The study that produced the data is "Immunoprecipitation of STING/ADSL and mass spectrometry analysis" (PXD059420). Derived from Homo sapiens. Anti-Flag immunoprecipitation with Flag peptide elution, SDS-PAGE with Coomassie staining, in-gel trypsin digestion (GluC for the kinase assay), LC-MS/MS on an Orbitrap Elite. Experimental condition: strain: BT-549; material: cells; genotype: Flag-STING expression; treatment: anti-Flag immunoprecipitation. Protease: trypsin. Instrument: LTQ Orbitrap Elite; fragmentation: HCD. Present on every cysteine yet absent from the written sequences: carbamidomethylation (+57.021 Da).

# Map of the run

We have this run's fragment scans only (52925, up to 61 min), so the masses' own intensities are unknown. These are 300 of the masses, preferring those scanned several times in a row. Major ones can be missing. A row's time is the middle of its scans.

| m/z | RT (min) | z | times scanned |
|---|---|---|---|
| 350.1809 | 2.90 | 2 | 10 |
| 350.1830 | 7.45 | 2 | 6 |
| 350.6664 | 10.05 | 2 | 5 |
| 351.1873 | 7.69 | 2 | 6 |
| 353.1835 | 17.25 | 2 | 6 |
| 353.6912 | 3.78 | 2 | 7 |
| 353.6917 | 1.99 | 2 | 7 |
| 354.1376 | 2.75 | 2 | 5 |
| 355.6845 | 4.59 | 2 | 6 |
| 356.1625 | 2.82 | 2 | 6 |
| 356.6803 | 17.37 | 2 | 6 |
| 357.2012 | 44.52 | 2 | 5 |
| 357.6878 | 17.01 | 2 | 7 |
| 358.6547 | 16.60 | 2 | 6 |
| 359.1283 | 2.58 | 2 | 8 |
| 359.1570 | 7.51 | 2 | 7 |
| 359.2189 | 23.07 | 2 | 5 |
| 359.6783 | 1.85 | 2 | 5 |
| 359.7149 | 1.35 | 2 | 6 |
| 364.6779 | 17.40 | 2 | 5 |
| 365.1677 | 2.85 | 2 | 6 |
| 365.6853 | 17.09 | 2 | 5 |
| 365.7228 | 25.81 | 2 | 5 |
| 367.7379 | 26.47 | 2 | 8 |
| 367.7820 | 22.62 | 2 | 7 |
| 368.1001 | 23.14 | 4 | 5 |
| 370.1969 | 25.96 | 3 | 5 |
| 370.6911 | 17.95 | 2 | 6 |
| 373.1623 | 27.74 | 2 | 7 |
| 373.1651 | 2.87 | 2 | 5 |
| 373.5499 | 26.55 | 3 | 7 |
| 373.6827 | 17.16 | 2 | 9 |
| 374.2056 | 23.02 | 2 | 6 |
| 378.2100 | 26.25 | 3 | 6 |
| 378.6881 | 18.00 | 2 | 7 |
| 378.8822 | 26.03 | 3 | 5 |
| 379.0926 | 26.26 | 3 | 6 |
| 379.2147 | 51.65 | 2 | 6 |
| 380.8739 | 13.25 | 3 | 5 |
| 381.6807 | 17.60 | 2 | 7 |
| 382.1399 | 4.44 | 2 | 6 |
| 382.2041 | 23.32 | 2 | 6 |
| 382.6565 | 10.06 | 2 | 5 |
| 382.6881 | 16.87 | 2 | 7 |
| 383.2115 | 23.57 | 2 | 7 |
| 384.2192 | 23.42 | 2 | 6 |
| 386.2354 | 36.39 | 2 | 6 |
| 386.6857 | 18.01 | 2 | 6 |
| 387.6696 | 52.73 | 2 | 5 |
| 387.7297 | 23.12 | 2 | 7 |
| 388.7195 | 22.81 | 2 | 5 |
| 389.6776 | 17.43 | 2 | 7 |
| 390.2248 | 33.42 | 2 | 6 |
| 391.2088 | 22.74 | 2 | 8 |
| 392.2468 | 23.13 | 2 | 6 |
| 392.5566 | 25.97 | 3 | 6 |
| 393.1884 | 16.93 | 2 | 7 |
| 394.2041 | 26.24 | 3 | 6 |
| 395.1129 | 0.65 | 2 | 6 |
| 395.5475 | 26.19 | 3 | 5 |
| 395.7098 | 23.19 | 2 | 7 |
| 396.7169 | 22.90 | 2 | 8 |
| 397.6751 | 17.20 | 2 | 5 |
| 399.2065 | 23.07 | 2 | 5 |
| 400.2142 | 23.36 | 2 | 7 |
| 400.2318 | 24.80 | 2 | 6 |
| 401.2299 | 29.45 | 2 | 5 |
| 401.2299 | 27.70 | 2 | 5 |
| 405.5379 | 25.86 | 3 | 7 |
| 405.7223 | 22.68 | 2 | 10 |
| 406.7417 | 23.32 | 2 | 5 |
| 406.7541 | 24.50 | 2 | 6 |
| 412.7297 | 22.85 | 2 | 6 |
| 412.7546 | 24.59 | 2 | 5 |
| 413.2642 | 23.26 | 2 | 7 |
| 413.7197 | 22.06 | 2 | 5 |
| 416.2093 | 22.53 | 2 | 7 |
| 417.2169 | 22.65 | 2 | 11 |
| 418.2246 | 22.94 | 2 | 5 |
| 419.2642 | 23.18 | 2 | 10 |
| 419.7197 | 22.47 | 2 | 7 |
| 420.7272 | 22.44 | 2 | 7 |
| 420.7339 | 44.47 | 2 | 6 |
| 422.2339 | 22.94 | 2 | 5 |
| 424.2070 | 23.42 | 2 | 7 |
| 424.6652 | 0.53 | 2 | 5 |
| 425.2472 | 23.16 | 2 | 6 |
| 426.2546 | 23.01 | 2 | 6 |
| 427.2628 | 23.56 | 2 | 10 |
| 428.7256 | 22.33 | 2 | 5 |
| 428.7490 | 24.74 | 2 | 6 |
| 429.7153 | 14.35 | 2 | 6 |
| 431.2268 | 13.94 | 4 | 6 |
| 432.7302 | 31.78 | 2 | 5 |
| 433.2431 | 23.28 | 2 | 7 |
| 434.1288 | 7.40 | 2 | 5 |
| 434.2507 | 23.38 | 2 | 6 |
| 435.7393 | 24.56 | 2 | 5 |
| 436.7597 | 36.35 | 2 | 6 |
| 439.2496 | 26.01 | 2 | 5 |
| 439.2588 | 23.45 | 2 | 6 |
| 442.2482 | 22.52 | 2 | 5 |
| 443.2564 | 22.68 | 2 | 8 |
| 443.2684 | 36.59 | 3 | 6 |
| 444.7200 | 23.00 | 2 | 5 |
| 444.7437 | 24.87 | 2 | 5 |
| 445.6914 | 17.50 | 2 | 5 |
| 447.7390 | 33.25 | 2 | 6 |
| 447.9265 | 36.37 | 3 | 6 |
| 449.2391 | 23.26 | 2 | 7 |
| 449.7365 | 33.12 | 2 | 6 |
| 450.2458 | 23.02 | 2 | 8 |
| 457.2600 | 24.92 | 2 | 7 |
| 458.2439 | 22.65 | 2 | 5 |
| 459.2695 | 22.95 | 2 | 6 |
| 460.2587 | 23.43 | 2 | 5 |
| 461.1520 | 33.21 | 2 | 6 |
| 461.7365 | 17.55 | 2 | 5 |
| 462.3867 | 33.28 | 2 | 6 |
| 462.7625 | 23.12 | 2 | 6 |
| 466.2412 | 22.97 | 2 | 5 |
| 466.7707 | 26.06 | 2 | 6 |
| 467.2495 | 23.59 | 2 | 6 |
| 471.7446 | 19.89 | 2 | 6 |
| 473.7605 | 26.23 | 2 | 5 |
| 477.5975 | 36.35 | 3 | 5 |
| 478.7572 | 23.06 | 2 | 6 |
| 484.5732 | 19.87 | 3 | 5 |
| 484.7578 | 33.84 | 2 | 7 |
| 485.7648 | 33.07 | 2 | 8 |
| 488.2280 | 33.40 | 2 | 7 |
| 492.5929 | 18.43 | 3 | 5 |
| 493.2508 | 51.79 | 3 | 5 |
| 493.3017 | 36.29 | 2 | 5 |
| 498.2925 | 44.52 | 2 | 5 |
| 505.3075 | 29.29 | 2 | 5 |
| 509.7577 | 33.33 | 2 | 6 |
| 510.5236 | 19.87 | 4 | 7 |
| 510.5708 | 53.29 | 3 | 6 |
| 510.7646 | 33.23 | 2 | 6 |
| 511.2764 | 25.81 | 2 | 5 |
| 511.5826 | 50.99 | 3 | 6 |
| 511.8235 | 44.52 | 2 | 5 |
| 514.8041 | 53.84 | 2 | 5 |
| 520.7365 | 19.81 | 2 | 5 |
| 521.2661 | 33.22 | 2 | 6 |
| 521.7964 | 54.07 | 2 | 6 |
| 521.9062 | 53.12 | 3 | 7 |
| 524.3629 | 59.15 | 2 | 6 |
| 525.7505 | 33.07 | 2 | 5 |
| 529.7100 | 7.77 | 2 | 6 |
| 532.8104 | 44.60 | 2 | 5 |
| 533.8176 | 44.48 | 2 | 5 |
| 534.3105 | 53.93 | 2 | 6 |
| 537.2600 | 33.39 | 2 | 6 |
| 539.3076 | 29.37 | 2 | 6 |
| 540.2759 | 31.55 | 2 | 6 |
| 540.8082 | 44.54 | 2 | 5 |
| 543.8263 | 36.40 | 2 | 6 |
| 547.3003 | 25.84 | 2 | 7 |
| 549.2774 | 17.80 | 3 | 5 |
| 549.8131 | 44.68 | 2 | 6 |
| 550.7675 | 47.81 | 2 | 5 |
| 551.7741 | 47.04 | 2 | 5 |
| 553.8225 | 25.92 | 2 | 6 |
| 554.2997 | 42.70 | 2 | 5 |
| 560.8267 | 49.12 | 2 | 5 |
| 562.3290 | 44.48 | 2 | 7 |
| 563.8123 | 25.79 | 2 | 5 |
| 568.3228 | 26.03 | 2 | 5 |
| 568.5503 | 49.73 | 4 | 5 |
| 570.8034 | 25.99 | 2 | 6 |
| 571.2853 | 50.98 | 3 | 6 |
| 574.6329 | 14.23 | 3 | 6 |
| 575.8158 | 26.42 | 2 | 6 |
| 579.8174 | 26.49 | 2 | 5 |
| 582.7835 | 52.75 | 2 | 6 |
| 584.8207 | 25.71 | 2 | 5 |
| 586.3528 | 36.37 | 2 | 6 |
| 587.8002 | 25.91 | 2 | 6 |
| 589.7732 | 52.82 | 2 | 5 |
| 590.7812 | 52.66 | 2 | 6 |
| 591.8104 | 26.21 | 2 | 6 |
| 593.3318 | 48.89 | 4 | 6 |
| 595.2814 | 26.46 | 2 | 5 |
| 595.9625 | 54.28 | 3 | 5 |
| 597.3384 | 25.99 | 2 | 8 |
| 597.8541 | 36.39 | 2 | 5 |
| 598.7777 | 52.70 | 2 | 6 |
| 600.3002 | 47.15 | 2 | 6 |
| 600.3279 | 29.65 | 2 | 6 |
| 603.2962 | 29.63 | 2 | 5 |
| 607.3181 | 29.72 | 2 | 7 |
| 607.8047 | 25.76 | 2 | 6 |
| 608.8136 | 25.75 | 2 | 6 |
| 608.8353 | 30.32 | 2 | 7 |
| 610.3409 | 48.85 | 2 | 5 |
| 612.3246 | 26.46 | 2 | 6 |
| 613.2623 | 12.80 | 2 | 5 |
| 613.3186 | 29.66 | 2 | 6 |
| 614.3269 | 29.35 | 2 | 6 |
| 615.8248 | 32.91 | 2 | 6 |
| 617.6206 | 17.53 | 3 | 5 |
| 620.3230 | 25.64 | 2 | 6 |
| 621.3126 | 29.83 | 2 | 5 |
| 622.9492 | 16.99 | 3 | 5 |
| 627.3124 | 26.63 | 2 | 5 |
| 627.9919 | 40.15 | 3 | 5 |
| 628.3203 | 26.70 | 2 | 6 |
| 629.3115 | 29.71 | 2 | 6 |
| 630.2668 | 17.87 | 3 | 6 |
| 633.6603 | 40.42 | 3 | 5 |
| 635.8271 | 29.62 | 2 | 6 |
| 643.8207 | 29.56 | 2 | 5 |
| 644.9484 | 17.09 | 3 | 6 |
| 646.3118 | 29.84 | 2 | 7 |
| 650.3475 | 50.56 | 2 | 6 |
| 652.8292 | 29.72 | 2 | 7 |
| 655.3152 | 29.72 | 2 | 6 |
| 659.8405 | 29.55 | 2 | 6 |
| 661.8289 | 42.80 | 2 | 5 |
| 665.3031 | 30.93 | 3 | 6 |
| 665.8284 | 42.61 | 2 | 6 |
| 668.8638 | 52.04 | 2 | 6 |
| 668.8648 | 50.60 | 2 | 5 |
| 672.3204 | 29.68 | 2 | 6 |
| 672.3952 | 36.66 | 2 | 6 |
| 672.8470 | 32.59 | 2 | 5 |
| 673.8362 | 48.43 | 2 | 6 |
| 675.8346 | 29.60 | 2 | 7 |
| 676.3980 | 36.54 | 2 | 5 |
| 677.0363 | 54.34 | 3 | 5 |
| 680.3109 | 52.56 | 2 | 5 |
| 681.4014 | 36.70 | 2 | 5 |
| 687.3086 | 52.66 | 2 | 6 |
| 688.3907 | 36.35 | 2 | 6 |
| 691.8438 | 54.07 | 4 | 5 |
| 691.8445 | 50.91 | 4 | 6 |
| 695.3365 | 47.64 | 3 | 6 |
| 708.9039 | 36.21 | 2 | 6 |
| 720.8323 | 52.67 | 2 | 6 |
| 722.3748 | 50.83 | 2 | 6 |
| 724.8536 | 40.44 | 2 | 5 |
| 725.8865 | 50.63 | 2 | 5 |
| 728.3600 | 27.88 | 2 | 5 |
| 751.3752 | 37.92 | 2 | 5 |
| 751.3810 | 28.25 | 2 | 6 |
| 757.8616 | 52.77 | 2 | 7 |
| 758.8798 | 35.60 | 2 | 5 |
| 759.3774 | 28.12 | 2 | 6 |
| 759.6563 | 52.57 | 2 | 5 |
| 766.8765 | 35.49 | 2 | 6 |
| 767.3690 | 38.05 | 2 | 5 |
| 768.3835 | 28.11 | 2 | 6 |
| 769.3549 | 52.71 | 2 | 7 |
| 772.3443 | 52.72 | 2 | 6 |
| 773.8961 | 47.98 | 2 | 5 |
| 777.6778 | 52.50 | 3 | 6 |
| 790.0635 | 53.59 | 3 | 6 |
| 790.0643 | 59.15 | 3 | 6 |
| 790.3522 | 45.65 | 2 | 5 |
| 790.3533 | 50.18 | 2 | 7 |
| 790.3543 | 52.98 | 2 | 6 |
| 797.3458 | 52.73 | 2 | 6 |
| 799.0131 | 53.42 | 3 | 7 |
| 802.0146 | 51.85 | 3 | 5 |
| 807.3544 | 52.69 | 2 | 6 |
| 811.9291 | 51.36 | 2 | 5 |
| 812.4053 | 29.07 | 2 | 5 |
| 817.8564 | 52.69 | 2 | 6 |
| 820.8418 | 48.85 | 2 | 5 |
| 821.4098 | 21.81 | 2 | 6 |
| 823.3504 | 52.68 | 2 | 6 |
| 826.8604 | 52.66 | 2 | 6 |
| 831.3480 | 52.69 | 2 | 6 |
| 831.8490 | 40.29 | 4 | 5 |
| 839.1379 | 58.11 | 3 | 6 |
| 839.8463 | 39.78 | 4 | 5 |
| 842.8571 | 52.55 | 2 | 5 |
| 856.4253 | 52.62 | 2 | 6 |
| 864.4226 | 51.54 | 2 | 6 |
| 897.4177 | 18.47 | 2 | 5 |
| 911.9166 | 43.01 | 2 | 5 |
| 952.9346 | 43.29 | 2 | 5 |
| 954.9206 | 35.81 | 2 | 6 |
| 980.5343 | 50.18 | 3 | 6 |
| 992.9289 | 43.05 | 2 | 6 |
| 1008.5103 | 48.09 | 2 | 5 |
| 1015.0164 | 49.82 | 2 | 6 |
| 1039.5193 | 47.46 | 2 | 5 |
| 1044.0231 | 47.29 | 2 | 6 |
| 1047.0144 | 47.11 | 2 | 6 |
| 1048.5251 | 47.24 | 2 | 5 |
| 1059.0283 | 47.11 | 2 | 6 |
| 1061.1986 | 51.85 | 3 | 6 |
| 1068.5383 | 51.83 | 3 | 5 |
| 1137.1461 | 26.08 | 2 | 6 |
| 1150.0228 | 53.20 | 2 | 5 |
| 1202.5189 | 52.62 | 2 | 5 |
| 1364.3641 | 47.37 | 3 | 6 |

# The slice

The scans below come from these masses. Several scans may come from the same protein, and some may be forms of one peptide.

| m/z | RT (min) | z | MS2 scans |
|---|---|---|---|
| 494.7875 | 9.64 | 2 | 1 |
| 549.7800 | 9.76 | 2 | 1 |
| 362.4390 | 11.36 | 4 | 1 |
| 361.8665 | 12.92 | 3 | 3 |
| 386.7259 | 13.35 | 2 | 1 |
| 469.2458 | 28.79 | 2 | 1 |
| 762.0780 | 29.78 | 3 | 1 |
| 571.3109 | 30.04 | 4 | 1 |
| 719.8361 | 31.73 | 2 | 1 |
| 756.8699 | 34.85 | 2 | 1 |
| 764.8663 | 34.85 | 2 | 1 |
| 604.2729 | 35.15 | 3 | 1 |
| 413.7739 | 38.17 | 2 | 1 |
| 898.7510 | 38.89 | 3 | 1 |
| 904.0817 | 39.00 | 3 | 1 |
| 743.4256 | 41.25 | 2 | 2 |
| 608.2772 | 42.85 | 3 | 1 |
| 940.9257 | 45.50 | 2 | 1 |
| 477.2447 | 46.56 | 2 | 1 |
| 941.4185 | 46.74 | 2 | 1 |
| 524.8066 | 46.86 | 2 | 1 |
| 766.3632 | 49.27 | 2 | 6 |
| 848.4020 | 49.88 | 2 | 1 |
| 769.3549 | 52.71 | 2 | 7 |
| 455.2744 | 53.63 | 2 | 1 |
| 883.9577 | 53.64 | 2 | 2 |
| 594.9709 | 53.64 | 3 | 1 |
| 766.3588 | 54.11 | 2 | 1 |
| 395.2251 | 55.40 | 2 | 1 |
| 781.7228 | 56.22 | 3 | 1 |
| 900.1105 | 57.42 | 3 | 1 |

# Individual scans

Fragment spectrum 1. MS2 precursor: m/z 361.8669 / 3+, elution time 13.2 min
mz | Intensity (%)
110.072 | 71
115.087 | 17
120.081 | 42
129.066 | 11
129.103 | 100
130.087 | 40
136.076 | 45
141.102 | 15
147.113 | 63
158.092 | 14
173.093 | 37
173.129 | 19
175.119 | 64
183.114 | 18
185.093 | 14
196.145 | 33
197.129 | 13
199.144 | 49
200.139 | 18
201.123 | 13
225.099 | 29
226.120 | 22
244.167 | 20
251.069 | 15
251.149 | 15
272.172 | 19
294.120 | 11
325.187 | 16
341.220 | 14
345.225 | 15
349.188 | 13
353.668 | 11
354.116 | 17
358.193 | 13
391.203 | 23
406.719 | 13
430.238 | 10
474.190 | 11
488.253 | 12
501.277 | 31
Peaks accounted for:
  110.07 immonium H
  158.09 y1-NH3
  175.12 y1
  226.12 b2
  272.17 y2
  325.19 b3
  406.72 b7 2+
  488.25 internal HRGH
Putative peptide: QPVHRGHPR
Probability: 0.40
Protein: von Willebrand factor A domain-containing protein 5B1 (VWA5B1, Q5TIE3), if the peptide is right

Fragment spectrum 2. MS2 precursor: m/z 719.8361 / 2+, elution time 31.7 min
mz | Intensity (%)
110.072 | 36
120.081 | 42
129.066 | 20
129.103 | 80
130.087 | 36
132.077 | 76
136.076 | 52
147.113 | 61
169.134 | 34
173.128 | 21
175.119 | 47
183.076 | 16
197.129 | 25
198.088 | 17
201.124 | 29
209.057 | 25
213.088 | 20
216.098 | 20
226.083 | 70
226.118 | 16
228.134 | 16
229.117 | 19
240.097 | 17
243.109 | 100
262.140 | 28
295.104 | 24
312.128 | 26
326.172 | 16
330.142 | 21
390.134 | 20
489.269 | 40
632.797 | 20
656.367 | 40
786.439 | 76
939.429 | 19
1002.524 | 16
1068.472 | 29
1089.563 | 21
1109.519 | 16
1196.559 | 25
Peaks accounted for: no ion series assigned
Putative peptide: unknown

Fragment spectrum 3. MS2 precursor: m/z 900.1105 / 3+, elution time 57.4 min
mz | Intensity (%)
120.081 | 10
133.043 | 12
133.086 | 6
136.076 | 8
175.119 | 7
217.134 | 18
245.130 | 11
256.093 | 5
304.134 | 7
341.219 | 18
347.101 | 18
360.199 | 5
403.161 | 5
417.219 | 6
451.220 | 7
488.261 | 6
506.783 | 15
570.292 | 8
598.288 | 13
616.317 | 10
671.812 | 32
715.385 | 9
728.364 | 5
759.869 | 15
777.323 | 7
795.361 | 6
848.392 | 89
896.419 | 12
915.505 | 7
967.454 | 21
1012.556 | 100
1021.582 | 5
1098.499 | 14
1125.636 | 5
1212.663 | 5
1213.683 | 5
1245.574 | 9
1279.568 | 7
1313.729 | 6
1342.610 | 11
Peaks accounted for:
  120.08 immonium F
  133.04 immonium C(cam)
  175.12 y1
  341.22 internal LVQ
  347.10 b3
  360.20 y3
  488.26 y4
  506.78 y9 2+
  616.32 y5
  715.39 y6
  777.32 b7-H2O
  1012.56 y9
  1125.64 y10
  1212.66 y11
  1313.73 y12
Putative peptide: DACFTSLMNTLMTSLP(+15.99)ALVQQQGR
Probability: 0.90
Protein: Neurochondrin (NCDN, Q9UBB6)

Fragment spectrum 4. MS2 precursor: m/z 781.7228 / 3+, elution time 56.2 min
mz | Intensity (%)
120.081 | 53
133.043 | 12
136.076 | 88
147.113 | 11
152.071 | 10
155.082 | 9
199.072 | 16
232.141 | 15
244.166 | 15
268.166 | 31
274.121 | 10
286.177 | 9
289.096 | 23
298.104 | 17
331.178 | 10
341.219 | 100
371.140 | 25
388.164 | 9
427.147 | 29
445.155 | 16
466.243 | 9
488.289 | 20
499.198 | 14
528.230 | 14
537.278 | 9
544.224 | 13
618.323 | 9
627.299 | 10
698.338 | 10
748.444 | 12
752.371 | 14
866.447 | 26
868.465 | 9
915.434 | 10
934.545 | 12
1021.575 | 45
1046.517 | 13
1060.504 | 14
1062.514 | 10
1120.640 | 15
Peaks accounted for:
  120.08 immonium F
  133.04 immonium C(cam)
  136.08 immonium Y
  232.14 y2
  268.17 internal LPG
  371.14 b3
  388.16 internal VCQ
  499.20 b4
  618.32 y6
  866.45 y16 2+
  868.47 y8
Putative peptide: (-17.03)-QVCQLPGLFSYAQHIASIDGR
Probability: 0.90
Protein: Mitochondrial carrier homolog 2 (MTCH2, Q9Y6C9)

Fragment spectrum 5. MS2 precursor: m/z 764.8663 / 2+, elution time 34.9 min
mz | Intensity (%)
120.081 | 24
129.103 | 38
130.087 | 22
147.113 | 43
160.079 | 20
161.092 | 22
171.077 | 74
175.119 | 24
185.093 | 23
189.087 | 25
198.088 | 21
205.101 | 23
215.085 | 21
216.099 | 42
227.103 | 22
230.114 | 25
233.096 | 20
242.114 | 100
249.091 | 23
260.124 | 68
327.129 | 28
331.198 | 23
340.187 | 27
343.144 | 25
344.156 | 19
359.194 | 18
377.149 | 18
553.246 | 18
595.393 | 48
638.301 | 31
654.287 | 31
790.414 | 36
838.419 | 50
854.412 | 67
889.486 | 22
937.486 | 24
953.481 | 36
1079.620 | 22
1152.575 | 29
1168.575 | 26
Peaks accounted for:
  129.10 y1-H2O
  130.09 y1-NH3
  147.11 y1
  205.10 a2
  215.09 b2-H2O
  233.10 b2
  343.14 b3-H2O
  344.16 internal QSQ
  553.25 y4
  790.41 y7-CH4SO
  854.41 y7
  889.49 y8-CH4SO
  953.48 y8
  1168.58 y10
Putative peptide: MTQSQVSITCM(+15.99)VK
Probability: 0.99

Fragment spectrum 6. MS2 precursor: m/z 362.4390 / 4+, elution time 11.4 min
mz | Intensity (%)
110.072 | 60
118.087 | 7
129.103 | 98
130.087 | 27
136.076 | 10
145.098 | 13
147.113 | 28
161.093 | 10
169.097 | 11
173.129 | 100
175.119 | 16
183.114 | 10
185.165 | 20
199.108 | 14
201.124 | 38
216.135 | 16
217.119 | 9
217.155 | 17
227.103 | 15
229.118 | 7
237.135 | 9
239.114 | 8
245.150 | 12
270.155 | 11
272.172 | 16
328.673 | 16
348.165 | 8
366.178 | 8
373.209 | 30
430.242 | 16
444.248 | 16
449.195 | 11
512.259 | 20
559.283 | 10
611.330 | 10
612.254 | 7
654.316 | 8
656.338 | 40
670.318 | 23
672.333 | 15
Peaks accounted for:
  110.07 immonium H
  129.10 y1-H2O
  130.09 y1-NH3
  147.11 y1
  201.12 a2
  229.12 b2
  348.17 internal EVH-H2O
  366.18 internal EVH
  373.21 y3
  444.25 y4
Putative peptide: VEVHTAQTHAPEK
Probability: 0.75

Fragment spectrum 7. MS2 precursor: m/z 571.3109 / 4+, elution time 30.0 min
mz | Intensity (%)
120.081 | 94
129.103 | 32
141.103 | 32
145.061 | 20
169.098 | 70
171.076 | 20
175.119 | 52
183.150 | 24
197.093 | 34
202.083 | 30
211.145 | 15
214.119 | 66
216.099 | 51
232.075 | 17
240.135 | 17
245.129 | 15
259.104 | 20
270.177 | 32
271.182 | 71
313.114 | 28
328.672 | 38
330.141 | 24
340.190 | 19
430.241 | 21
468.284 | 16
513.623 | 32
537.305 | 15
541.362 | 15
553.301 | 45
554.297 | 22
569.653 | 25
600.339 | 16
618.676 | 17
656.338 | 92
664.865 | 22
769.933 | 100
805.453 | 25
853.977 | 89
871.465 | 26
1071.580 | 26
Peaks accounted for:
  120.08 immonium F
  141.10 internal PA-CO
  145.06 internal SG
  169.10 internal PA
  175.12 y1
  183.15 internal PI-CO
  197.09 b2-NH3
  202.08 internal NS
  211.15 internal PI
  214.12 b2
  216.10 internal SGA
  245.13 internal FP
  259.10 internal NSG
  328.67 y6 2+
  330.14 internal NSGA
  430.24 y4
  468.28 internal PIEK
  513.62 y14 3+
  537.31 y15 3+
  569.65 y16 3+
  600.34 y11 2+
  618.68 y17 3+
  656.34 y6
  664.87 y12 2+
  769.93 y14 2+
  805.45 y15 2+
  853.98 y16 2+
  871.47 y8
  1071.58 y10
Putative peptide: VNSGAFPAPIEKSISKPEGTPR
Probability: 0.99

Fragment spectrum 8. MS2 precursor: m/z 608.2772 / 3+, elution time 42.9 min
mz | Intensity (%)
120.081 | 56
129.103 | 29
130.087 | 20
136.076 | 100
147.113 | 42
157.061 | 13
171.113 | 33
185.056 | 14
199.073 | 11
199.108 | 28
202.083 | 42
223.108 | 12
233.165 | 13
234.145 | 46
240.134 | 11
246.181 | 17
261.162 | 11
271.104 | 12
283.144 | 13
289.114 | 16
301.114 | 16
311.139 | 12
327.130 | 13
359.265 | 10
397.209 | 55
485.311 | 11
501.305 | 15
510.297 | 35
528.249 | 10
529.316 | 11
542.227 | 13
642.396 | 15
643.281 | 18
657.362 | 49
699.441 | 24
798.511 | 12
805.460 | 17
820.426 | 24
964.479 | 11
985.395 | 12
Peaks accounted for:
  120.08 immonium F
  129.10 y1-H2O
  130.09 y1-NH3
  136.08 immonium Y
  147.11 y1
  171.11 a2
  199.11 b2
  233.17 internal FL-CO
  234.15 y2
  261.16 internal FL
  283.14 internal YF-CO
  311.14 internal YF
  397.21 b4
  510.30 y4
  528.25 b5
  542.23 internal PPTMD
  643.28 b6
  657.36 y5
  820.43 y6
  964.48 y8
  985.40 b10-H2O
Putative peptide: TPPTMDTDGSYFLYSK
Probability: 0.99

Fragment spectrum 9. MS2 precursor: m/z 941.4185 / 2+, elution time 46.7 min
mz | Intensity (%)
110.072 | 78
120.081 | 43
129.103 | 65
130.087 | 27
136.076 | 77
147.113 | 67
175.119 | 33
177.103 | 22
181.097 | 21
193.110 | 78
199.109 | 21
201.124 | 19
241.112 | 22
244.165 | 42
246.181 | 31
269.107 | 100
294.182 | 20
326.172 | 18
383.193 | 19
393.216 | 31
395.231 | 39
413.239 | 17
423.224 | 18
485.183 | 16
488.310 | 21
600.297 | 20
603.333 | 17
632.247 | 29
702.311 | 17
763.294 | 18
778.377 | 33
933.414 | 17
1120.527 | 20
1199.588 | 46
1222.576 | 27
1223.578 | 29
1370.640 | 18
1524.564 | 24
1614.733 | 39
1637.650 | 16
Peaks accounted for:
  110.07 immonium H
  120.08 immonium F
  129.10 y1-H2O
  130.09 y1-NH3
  147.11 y1
  241.11 a2
  246.18 y2
  269.11 b2
  485.18 b4
  488.31 y4
  603.33 y5
  632.25 b5
  763.29 b6
Putative peptide: HMSEFMECNLN(+0.98)ELVK
Probability: 0.95
Protein: Proteasome subunit alpha type-1 (PSMA1, P25786)

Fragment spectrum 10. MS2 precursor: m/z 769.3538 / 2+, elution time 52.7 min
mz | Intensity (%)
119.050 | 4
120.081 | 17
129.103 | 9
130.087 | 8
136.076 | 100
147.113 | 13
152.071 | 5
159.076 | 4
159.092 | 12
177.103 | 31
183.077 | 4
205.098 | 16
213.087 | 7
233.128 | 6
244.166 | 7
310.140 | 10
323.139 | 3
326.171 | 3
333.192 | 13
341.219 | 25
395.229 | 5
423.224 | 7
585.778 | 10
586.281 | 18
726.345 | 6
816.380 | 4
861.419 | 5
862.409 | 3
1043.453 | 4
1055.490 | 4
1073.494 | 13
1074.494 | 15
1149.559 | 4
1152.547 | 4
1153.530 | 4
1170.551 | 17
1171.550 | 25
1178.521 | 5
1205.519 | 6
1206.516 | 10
Peaks accounted for:
  120.08 immonium F
  129.10 y1-H2O
  130.09 y1-NH3
  136.08 immonium Y
  147.11 y1
  159.09 immonium W
  177.10 a2
  205.10 b2
  333.19 y2
  585.78 y9 2+
  726.35 y5
  1055.49 y8-H2O
  1073.49 y8
  1074.49 y8 iso1
  1152.55 y9-H2O
  1153.53 y9-NH3
  1170.55 y9
  1205.52 b10
Putative peptide: GFYPPDIYTEWK with a sodium ion in place of a proton (+21.982 Da); the site is not settled
Probability: 0.90

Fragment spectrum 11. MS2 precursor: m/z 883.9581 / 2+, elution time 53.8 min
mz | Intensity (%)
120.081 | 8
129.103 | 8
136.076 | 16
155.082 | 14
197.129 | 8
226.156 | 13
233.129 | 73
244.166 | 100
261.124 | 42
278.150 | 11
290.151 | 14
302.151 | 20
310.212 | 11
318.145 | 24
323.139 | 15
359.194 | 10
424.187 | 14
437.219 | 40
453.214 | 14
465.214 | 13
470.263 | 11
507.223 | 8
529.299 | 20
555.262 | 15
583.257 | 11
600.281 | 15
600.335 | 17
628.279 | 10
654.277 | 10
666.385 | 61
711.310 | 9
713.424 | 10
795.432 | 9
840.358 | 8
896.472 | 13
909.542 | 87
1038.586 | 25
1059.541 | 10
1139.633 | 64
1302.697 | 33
Peaks accounted for:
  120.08 immonium F
  129.10 y1-H2O
  136.08 immonium Y
  155.08 internal GP
  197.13 internal PV
  226.16 y2-H2O
  233.13 internal PY-CO
  244.17 y2
  261.12 internal PY
  302.15 b3
  310.21 internal PVI
  318.15 internal GPY
  359.19 y3
  424.19 internal PYY
  437.22 a4
  465.21 b4
  529.30 y5
  600.28 a5
  600.34 y6
  628.28 b5
  654.28 internal PYYTE
  711.31 b6-H2O
  713.42 y7
  840.36 b7-H2O
  909.54 y9
  1038.59 y10
  1139.63 y11
  1302.70 y12
Putative peptide: FGPYYTEPVIAGLDPK
Probability: 0.99
Protein: Proteasome subunit beta type-3 (PSMB3, P49720)

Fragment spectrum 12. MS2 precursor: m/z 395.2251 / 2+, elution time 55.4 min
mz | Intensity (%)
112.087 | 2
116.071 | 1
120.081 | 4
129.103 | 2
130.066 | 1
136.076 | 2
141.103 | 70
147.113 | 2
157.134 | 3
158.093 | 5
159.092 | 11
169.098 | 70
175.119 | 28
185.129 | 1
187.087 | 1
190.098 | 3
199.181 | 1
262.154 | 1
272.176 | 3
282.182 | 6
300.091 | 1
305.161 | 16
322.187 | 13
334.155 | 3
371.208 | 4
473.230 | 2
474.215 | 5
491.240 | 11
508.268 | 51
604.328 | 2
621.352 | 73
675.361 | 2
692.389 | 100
Peaks accounted for:
  112.09 immonium R-NH3
  120.08 immonium F
  141.10 a2
  158.09 y1-NH3
  169.10 b2
  175.12 y1
  305.16 y2-NH3
  322.19 y2
  604.33 y5-NH3
  621.35 y5
  675.36 y6-NH3
  692.39 y6
Putative peptide: PANKGFR
Probability: 0.90
Protein: Probable ATP-dependent RNA helicase DDX52 (DDX52, Q9Y2R4)

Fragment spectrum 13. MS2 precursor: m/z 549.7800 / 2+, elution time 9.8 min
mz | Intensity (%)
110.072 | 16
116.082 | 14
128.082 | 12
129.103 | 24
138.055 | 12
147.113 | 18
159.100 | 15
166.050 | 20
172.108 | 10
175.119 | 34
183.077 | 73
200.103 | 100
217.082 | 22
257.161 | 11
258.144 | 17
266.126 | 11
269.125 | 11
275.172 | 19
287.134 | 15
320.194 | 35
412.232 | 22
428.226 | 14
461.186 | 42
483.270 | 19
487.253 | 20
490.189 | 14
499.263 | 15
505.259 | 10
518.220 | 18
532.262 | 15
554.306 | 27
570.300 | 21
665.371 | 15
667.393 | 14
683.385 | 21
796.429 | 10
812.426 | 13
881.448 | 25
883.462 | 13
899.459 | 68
Peaks accounted for:
  110.07 immonium H
  129.10 y1-H2O
  147.11 y1
  172.11 a2
  183.08 b2-NH3
  200.10 b2
  217.08 internal SE
  257.16 y2-H2O
  258.14 y2-NH3
  269.13 b3-H2O
  275.17 y2
  287.13 b3
  428.23 y3
  499.26 y4
  505.26 y9-H2O 2+
  570.30 y5
  683.39 y6
  812.43 y7
  881.45 y8-H2O
  899.46 y8
Putative peptide: AQSELAAH(+15.99)QK
Probability: 0.70
Protein: Proteasome subunit alpha type-1 (PSMA1, P25786), if the peptide is right

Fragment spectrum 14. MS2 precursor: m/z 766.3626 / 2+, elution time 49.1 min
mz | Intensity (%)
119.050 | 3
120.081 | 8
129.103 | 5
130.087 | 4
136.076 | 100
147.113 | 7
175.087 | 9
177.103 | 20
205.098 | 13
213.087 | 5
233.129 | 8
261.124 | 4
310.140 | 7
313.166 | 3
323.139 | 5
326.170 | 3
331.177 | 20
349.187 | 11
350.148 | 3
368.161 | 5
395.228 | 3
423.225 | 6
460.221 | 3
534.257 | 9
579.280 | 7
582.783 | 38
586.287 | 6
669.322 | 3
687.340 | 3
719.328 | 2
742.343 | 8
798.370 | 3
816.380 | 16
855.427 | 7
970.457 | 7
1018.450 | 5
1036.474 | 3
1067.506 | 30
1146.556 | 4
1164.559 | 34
Compared with scan 10, the neutral mass is about 5.98 Da lighter. Shared peaks include that scan's b2 and y1. Moved by the same mass, divided by the ion's charge: scan 10's y8 to 1067.51, y9 to 1164.56, y9 2+ to 582.78.
Peaks accounted for:
  120.08 immonium F
  129.10 y1-H2O
  130.09 y1-NH3
  136.08 immonium Y
  147.11 y1
  177.10 a2
  205.10 b2
  213.09 internal PD
  233.13 internal YP-CO
  261.12 internal YP
  310.14 internal PPD
  326.17 internal PDI
  331.18 y2-H2O
  349.19 y2
  350.15 b3-H2O
  368.16 b3
  423.23 internal PPDI
  460.22 y3-H2O
  534.26 y8 2+
  579.28 y4
  582.78 y9 2+
  586.29 internal PPDIY
  687.34 internal PPDIYT
  719.33 internal PDIYTE
  742.34 y5
  855.43 y6
  970.46 y7
  1036.47 b9-H2O
  1067.51 y8
  1146.56 y9-H2O
  1164.56 y9
Putative peptide: GFYPPDIYTEW(+15.99)K
Probability: 0.90

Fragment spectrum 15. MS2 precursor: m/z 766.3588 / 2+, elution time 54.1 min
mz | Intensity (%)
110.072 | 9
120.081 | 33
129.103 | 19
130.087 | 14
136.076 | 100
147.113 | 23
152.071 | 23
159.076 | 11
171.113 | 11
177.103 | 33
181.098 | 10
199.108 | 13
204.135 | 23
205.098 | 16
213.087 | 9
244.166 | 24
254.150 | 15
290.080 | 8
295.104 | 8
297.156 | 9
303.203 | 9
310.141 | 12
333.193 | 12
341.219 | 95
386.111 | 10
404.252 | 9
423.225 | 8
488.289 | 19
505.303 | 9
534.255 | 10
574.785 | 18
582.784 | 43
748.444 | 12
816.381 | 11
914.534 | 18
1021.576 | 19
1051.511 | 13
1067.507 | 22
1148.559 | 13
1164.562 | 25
Peaks accounted for:
  120.08 immonium F
  129.10 y1-H2O
  130.09 y1-NH3
  136.08 immonium Y
  147.11 y1
  177.10 a2
  205.10 b2
  333.19 y2
  534.26 y8 2+
  582.78 y9 2+
  1067.51 y8
  1164.56 y9
Putative peptide: GFYPP(+15.99)DIYTEWK
Probability: 0.30

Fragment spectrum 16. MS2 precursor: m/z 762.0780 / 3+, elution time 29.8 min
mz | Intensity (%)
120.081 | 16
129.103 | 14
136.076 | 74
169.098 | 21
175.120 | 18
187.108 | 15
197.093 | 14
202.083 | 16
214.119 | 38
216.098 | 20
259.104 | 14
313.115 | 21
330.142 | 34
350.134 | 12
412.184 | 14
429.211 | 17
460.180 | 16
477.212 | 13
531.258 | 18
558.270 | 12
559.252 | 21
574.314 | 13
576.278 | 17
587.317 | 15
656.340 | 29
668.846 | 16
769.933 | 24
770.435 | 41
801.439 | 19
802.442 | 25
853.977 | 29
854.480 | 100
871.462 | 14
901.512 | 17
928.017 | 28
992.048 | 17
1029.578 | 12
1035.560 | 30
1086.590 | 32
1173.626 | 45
Peaks accounted for:
  120.08 immonium F
  175.12 y1
  197.09 b2-NH3
  214.12 b2
  216.10 internal SGA
  259.10 internal NSG
  330.14 internal NSGA
  412.18 b5-NH3
  429.21 b5
  558.27 b6-H2O
  559.25 b6-NH3
  576.28 b6
  656.34 y6
  769.93 y14 2+
  770.44 y14 2+ iso1
  853.98 y16 2+
  854.48 y16 2+ iso1
  871.46 y8
Putative peptide: VNSGAFPAPIEKSISKPEGTPR with an M+2 precursor
Probability: 0.90

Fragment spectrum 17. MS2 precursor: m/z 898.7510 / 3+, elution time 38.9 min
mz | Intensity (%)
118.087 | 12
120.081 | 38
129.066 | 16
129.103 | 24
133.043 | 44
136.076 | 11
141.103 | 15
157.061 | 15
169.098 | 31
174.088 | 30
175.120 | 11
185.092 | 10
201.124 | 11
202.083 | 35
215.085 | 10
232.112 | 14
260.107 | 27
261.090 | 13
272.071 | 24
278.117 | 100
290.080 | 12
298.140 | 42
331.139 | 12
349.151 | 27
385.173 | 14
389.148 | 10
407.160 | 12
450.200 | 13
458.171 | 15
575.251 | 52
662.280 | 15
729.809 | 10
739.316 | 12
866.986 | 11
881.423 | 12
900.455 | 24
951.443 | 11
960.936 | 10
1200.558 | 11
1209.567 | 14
Peaks accounted for:
  118.09 y1
  120.08 immonium F
  133.04 immonium C(cam)
  141.10 internal PA-CO
  169.10 internal PA
  174.09 a2
  185.09 internal SP
  201.12 internal VT
  202.08 b2
  260.11 y2-H2O
  272.07 internal EC-H2O
  278.12 y2
  290.08 internal EC
  298.14 internal PAE
  331.14 b3-H2O
  349.15 b3
  385.17 internal SPAE
  389.15 y3-H2O
  407.16 y3
  450.20 b4
  458.17 internal PAEC
  575.25 y5
  662.28 y6
  729.81 b13-H2O 2+
Putative peptide: NSFTCQVTHEGNTVEKSLSPAECV
Probability: 0.90

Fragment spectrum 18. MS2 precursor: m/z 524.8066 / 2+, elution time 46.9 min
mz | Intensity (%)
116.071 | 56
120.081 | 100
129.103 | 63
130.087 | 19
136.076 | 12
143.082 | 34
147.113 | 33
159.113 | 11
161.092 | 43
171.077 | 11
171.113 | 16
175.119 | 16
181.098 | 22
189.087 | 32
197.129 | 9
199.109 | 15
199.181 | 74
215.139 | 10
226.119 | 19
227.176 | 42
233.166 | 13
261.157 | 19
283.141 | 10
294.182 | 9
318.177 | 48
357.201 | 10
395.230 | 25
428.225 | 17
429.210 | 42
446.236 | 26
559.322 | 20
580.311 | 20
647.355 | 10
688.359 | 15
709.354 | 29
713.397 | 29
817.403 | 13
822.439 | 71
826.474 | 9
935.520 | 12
Peaks accounted for:
  136.08 immonium Y
  175.12 y1
  199.18 a2
  227.18 b2
  580.31 y4
  709.35 y5
  822.44 y6
  935.52 y7
Putative peptide: LLLEEIYR
Probability: 0.90
Protein: RNA 3'-terminal phosphate cyclase-like protein (RCL1, Q9Y2P8)

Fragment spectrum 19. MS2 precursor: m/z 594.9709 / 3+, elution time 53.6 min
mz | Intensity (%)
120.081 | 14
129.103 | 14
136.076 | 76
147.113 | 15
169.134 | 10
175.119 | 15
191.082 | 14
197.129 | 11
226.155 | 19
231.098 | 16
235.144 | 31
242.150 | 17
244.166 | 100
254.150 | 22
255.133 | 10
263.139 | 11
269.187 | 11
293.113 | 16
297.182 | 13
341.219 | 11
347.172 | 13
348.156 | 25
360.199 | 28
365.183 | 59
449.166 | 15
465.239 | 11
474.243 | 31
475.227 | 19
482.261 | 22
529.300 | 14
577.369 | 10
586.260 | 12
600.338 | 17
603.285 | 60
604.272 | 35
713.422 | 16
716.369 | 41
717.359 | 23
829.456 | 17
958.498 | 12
Peaks accounted for:
  120.08 immonium F
  129.10 y1-H2O
  136.08 immonium Y
  147.11 y1
  226.16 y2-H2O
  242.15 internal IAG
  244.17 y2
  341.22 internal VIAG
  529.30 y5
  600.34 y6
  713.42 y7
Putative peptide: FGPYYTEP(+15.99)VIAGLDPK
Probability: 0.20
Not ruled out: FGP(+15.99)YYTEPVIAGLDPK - 0.20
Same sequence; the site is what is uncertain.
Protein: Proteasome subunit beta type-3 (PSMB3, P49720), if the peptide is right

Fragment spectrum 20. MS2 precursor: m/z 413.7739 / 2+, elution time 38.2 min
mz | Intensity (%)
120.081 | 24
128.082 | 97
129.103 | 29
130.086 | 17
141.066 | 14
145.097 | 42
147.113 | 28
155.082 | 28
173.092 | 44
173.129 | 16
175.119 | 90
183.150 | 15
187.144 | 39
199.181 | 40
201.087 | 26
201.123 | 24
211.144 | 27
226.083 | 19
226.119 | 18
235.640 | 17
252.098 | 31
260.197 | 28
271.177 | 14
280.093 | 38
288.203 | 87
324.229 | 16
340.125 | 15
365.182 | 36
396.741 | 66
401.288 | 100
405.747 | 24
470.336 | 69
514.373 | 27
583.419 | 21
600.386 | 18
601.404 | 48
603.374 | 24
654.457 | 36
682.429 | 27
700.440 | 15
Peaks accounted for:
  129.10 y1-H2O
  130.09 y1-NH3
  145.10 a2
  147.11 y1
  155.08 b2-H2O
  173.09 b2
  226.12 b3-H2O
  260.20 y2
  324.23 internal LPL
  470.34 y4
  583.42 y5
  654.46 y6
Putative peptide: ATALPLLK
Probability: 0.99
Protein: RNA 3'-terminal phosphate cyclase-like protein (RCL1, Q9Y2P8)

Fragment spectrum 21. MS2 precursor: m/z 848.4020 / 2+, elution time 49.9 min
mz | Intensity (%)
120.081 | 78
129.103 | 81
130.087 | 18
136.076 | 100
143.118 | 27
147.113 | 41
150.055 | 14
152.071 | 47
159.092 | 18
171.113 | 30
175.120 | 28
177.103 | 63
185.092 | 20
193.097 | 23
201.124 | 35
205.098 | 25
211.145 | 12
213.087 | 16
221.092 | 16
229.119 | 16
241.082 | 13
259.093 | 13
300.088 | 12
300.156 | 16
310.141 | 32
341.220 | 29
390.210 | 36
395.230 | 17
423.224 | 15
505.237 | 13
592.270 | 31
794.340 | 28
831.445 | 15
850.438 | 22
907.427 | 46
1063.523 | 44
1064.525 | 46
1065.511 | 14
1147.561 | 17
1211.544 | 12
Peaks accounted for: no ion series assigned
Putative peptide: unassigned

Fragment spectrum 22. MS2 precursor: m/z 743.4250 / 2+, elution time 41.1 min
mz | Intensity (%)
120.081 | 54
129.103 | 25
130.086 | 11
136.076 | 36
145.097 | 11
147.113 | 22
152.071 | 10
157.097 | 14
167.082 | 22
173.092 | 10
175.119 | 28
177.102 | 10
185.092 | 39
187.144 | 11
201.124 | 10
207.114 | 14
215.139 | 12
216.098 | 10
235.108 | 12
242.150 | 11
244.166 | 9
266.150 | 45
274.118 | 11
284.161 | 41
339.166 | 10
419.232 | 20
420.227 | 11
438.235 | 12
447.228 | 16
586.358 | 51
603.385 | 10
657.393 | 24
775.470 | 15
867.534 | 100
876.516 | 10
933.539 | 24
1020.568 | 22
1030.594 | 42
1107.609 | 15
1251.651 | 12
Peaks accounted for:
  129.10 y1-H2O
  130.09 y1-NH3
  136.08 immonium Y
  145.10 a2
  147.11 y1
  173.09 b2
  242.15 a3
  266.15 internal PSV-H2O
  284.16 internal PSV
  339.17 b4-H2O
  438.24 b5-H2O
  586.36 y6
  657.39 y7
  867.53 y9
  1030.59 y10
Putative peptide: TAPSVYPLAPGTALK
Probability: 0.90

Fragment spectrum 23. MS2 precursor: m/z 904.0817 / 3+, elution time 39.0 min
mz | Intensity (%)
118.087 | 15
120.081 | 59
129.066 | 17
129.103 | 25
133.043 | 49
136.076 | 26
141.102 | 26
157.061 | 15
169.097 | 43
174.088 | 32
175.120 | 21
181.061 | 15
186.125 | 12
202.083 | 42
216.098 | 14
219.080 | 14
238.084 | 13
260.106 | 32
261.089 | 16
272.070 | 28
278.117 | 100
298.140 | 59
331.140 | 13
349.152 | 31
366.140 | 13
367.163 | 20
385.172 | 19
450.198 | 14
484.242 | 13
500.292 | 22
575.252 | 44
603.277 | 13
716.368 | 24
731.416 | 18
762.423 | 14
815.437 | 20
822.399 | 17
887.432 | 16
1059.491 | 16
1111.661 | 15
Peaks accounted for:
  118.09 y1
  120.08 immonium F
  133.04 immonium C(cam)
  174.09 a2
  202.08 b2
  260.11 y2-H2O
  278.12 y2
  298.14 internal PAE
  331.14 b3-H2O
  349.15 b3
  385.17 internal SPAE
  450.20 b4
  575.25 y5
  1059.49 b19-H2O 2+
Putative peptide: NSFTCQVTH(+15.99)EGNTVEKSLSPAECV
Probability: 0.30

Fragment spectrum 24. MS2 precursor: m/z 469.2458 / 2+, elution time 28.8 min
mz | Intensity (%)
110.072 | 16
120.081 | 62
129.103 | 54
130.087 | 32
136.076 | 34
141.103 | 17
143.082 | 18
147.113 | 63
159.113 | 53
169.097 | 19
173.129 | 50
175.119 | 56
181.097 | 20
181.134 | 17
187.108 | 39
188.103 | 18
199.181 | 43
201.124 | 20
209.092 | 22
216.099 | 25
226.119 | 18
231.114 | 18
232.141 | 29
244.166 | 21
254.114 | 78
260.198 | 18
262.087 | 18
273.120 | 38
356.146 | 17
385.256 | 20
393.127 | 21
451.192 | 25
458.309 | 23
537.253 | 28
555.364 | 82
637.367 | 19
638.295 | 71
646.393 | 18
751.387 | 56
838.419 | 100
Peaks accounted for:
  129.10 y1-H2O
  130.09 y1-NH3
  147.11 y1
  159.11 a2
  169.10 b2-H2O
  187.11 b2
  393.13 internal TCM
  537.25 y4
  638.30 y5
  751.39 y6
  838.42 y7
Putative peptide: VSITCMVK
Probability: 0.99

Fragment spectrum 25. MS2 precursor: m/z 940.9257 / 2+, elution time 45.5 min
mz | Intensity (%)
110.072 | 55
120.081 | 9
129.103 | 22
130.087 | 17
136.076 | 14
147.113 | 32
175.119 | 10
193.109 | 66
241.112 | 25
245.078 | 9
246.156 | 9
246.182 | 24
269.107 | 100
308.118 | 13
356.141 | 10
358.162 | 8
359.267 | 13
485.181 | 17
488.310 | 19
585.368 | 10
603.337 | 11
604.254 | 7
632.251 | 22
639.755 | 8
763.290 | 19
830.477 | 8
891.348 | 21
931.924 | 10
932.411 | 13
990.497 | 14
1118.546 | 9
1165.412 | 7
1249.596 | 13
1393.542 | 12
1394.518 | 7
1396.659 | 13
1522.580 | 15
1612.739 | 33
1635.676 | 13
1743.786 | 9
Compared with scan 9, this peptide measures about 0.99 Da lighter. Shared peaks include that scan's b2, b4, b5, b6, y1, y2 and y4.
Peaks accounted for:
  110.07 immonium H
  120.08 immonium F
  129.10 y1-H2O
  130.09 y1-NH3
  147.11 y1
  241.11 a2
  246.18 y2
  269.11 b2
  356.14 b3
  359.27 y3
  485.18 b4
  488.31 y4
  604.25 a5
  632.25 b5
  763.29 b6
  931.92 parent-H2O 2+
  932.41 parent-NH3 2+
  1118.55 y9
  1249.60 y10
  1393.54 b11
  1396.66 y11
  1522.58 b12
  1612.74 y13
  1635.68 b13
  1743.79 y14
Putative peptide: HMSEFMECNLNELVK
Probability: 0.99
Protein: Proteasome subunit alpha type-1 (PSMA1, P25786)

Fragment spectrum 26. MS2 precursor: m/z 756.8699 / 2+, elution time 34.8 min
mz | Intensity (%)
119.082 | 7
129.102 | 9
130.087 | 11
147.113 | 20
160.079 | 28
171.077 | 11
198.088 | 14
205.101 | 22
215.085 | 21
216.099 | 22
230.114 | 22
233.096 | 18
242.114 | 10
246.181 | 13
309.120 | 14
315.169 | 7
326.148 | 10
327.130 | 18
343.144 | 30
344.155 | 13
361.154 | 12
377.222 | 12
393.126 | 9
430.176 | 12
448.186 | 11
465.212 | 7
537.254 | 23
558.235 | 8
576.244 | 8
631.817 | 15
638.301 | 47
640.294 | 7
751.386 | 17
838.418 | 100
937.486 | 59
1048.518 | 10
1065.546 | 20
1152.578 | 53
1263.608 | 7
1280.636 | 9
Against scan 5, the neutral mass is about 15.99 Da lighter. Shared peaks include scan 5's b2 and y1. Shifted by that mass: that scan's y4 to 537.25, y7 to 838.42, y8 to 937.49, y10 to 1152.58.
Peaks accounted for:
  129.10 y1-H2O
  130.09 y1-NH3
  147.11 y1
  198.09 internal QS-H2O
  205.10 a2
  215.09 b2-H2O
  216.10 internal QS
  230.11 internal TQ
  233.10 b2
  246.18 y2
  315.17 internal SQV
  326.15 internal QSQ-H2O
  343.14 b3-H2O
  344.16 internal QSQ
  361.15 b3
  377.22 y3
  393.13 internal TCM
  430.18 b4-H2O
  448.19 b4
  537.25 y4
  558.24 b5-H2O
  576.24 b5
  631.82 y11-H2O 2+
  638.30 y5
  751.39 y6
  838.42 y7
  937.49 y8
  1048.52 y9-NH3
  1065.55 y9
  1152.58 y10
  1263.61 y11-NH3
  1280.64 y11
Putative peptide: MTQSQVSITCMVK
Probability: 0.99

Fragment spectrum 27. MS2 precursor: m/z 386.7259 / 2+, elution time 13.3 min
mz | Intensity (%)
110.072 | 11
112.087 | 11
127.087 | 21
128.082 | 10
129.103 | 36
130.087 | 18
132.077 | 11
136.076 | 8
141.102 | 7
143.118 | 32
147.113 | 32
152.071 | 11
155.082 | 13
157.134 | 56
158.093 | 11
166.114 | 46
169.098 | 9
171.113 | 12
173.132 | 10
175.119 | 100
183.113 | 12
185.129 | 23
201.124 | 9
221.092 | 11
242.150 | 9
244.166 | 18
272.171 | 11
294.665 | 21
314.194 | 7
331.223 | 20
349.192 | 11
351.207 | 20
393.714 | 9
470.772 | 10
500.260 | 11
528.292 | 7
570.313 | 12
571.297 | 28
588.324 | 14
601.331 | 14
Peaks accounted for:
  112.09 immonium R-NH3
  129.10 a2
  158.09 y1-NH3
  175.12 y1
  314.19 y2-NH3
  331.22 y2
  500.26 y4-NH3
Putative peptide: GVVADRR
Probability: 0.90
Protein: Galactoside alpha-(1,2)-fucosyltransferase 2 (FUT2, Q10981)

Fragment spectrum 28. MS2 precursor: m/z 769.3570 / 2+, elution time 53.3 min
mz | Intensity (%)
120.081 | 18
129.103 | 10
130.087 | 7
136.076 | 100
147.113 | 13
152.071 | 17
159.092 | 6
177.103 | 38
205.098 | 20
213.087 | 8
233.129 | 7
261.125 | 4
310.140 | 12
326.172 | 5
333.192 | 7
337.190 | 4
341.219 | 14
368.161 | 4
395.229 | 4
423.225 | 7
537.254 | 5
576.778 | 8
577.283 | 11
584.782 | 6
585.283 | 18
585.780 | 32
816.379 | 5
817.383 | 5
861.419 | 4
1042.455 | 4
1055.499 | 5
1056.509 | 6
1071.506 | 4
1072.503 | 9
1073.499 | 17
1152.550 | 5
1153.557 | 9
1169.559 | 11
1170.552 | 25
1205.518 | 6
Same precursor as scan 10. A modification may sit on another residue here, which would move the fragments between the two sites. Recurring here: that scan's b2, b10, y1, y2, y8, y9 and y9 2+.
Peaks accounted for:
  120.08 immonium F
  129.10 y1-H2O
  130.09 y1-NH3
  136.08 immonium Y
  147.11 y1
  159.09 immonium W
  177.10 a2
  205.10 b2
  213.09 internal PD
  233.13 internal YP-CO
  261.13 internal YP
  310.14 internal PPD
  326.17 internal PDI
  333.19 y2
  368.16 b3
  423.23 internal PPDI
  537.25 y8 2+
  576.78 y9-H2O 2+
  585.78 y9 2+
  861.42 y6
  1055.50 y8-H2O
  1056.51 y8-H2O iso1
  1073.50 y8
  1152.55 y9-H2O
  1170.55 y9
  1205.52 b10
Putative peptide: GFYPPDIYTEWK and a sodium ion in place of a proton (+21.982 Da), position not fixed by the fragments
Probability: 0.90

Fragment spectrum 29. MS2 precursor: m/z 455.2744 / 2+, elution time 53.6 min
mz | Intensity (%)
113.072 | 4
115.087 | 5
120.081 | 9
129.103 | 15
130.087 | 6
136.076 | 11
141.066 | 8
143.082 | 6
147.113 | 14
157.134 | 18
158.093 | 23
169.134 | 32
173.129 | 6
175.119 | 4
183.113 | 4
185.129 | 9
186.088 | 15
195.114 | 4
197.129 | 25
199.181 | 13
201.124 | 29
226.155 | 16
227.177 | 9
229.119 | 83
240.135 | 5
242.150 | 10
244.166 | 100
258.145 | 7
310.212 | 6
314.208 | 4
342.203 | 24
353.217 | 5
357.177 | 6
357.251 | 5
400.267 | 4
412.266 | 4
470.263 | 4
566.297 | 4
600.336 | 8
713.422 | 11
Against scan 11, the neutral mass is about 857.37 Da lighter. Shared peaks include that scan's y2, y6 and y7.
Peaks accounted for:
  129.10 y1-H2O
  130.09 y1-NH3
  147.11 y1
  169.13 a2
  197.13 b2
  226.16 y2-H2O
  242.15 internal IAG
  244.17 y2
  310.21 b3
  357.18 internal AGLD
  600.34 y6
  713.42 y7
Putative peptide: PVIAGLDPK
Probability: 0.98
Protein: Proteasome subunit beta type-3 (PSMB3, P49720)

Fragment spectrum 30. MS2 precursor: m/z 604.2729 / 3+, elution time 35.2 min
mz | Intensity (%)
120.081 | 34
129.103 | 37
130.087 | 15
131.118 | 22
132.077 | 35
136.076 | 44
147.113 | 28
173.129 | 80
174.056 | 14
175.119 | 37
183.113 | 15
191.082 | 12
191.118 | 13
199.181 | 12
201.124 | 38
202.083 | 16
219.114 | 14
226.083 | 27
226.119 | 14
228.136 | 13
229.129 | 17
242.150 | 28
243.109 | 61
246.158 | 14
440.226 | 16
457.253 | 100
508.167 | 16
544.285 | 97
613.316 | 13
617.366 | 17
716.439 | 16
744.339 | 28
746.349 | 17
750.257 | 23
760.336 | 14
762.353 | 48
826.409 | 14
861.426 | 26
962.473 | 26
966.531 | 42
Peaks accounted for:
  136.08 immonium Y
  173.13 internal VT-CO
  175.12 y1
  183.11 internal VT-H2O
  201.12 internal VT
  226.08 b2-NH3
  226.12 internal PQ
  229.13 y4 2+
  243.11 b2
  440.23 y4-NH3
  457.25 y4
  508.17 internal YDND
  544.29 y5
  744.34 y6-H2O
  762.35 y6
  861.43 y7
  962.47 y8
Putative peptide: NQYDNDVTVW(+31.99)SPQGR
Probability: 0.90
Protein: Proteasome subunit alpha type-1 (PSMA1, P25786)

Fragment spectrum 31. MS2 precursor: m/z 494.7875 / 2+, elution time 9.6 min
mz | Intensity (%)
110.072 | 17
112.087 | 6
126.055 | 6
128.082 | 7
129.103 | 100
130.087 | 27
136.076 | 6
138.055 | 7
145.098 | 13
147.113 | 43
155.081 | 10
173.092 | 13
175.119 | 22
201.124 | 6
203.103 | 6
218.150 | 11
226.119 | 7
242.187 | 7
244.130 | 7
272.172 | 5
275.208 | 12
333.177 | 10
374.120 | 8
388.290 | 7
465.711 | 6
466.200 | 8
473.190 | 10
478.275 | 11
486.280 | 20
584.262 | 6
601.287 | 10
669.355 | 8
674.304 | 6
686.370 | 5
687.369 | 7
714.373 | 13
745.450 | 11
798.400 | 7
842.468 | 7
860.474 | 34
Peaks accounted for:
  129.10 y1-H2O
  130.09 y1-NH3
  147.11 y1
  226.12 b2-H2O
  244.13 b2
  275.21 y2
  374.12 internal DEE
  388.29 y3
  473.19 internal DEEV
  486.28 parent-NH3 2+
  584.26 b5-NH3
  601.29 b5
  714.37 b6
  745.45 y6
  842.47 b7
  860.47 y7
Putative peptide: KDEEVLKK
Probability: 0.99
Protein: ATP-dependent RNA helicase DDX39A (DDX39A, O00148) (or a close relative)

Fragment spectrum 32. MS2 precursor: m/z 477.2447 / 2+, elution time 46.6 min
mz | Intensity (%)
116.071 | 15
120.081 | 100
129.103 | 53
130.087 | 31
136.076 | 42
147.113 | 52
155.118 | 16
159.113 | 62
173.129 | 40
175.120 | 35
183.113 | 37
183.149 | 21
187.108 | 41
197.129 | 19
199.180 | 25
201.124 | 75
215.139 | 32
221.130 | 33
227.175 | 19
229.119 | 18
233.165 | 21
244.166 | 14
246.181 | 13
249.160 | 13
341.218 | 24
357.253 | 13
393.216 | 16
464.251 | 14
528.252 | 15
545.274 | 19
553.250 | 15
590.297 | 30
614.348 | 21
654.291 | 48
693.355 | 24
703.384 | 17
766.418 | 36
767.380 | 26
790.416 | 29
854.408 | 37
Against scan 24, the neutral mass is about 16.00 Da heavier. The peaks in common include scan 24's b2 and y1. Moved by the same mass: scan 24's y4 to 553.25, y5 to 654.29, y6 to 767.38, y7 to 854.41.
Peaks accounted for:
  129.10 y1-H2O
  130.09 y1-NH3
  147.11 y1
  159.11 a2
  187.11 b2
  246.18 y2
  393.22 y3
  553.25 y4
  590.30 y5-CH4SO
  654.29 y5
  703.38 y6-CH4SO
  767.38 y6
  790.42 y7-CH4SO
  854.41 y7
Putative peptide: VSITCM(+15.99)VK
Probability: 0.99

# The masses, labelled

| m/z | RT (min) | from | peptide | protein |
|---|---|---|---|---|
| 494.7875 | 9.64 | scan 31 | KDEEVLKK | DDX39A (or a close relative) |
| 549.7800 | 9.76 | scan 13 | AQSELAAH(+15.99)QK (uncertain) | PSMA1, if the peptide is right |
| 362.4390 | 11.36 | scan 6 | VEVHTAQTHAPEK (uncertain) | - |
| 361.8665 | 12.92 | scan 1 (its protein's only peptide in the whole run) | QPVHRGHPR (only a guess) | VWA5B1, if the peptide is right (rests on one peptide) |
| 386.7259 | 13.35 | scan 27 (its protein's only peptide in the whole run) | GVVADRR | FUT2 (rests on one peptide) |
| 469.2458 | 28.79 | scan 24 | VSITCMVK | - |
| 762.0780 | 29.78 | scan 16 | VNSGAFPAPIEKSISKPEGTPR with an M+2 precursor | - |
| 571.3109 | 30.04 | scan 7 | VNSGAFPAPIEKSISKPEGTPR | - |
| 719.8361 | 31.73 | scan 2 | no label | - |
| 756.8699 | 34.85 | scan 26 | MTQSQVSITCMVK | - |
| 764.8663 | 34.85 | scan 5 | MTQSQVSITCM(+15.99)VK | - |
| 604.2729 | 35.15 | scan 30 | NQYDNDVTVW(+31.99)SPQGR | PSMA1 |
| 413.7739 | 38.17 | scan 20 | ATALPLLK | RCL1 |
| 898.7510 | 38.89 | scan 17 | NSFTCQVTHEGNTVEKSLSPAECV | - |
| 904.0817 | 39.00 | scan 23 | NSFTCQVTH(+15.99)EGNTVEKSLSPAECV (only a guess) | - |
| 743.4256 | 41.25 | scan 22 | TAPSVYPLAPGTALK | - |
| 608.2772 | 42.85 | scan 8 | TPPTMDTDGSYFLYSK | - |
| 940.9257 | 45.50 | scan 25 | HMSEFMECNLNELVK | PSMA1 |
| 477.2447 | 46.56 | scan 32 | VSITCM(+15.99)VK | - |
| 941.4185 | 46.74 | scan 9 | HMSEFMECNLN(+0.98)ELVK | PSMA1 |
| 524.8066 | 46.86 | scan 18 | LLLEEIYR | RCL1 |
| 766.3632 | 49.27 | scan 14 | GFYPPDIYTEW(+15.99)K | - |
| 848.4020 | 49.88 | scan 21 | no label | - |
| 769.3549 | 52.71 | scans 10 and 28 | GFYPPDIYTEWK plus a sodium ion in place of a proton (+21.982 Da), site not determined | - |
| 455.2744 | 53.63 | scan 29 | PVIAGLDPK | PSMB3 |
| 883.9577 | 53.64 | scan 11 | FGPYYTEPVIAGLDPK | PSMB3 |
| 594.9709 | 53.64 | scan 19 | FGPYYTEP(+15.99)VIAGLDPK (only a guess) | PSMB3, if the peptide is right |
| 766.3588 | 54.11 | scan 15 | GFYPP(+15.99)DIYTEWK (only a guess) | - |
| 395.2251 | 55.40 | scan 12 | PANKGFR | DDX52 |
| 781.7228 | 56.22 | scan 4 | (-17.03)-QVCQLPGLFSYAQHIASIDGR | MTCH2 |
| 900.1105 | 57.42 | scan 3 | DACFTSLMNTLMTSLP(+15.99)ALVQQQGR | NCDN |

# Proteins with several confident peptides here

- Scans 9, 25 and 30: 2 peptides of Proteasome subunit alpha type-1 (PSMA1, P25786). These scans cover residues 4-18 and 175-189 of its 263 residues. Scan 13 may belong here too.
- Scans 11 and 29: 2 peptides of Proteasome subunit beta type-3 (PSMB3, P49720). These scans cover residues 100-115 of its 205 residues. Scan 19 may belong here too.
- Scans 18 and 20: 2 peptides of RNA 3'-terminal phosphate cyclase-like protein (RCL1, Q9Y2P8). These scans cover residues 134-141 and 282-289 of its 373 residues.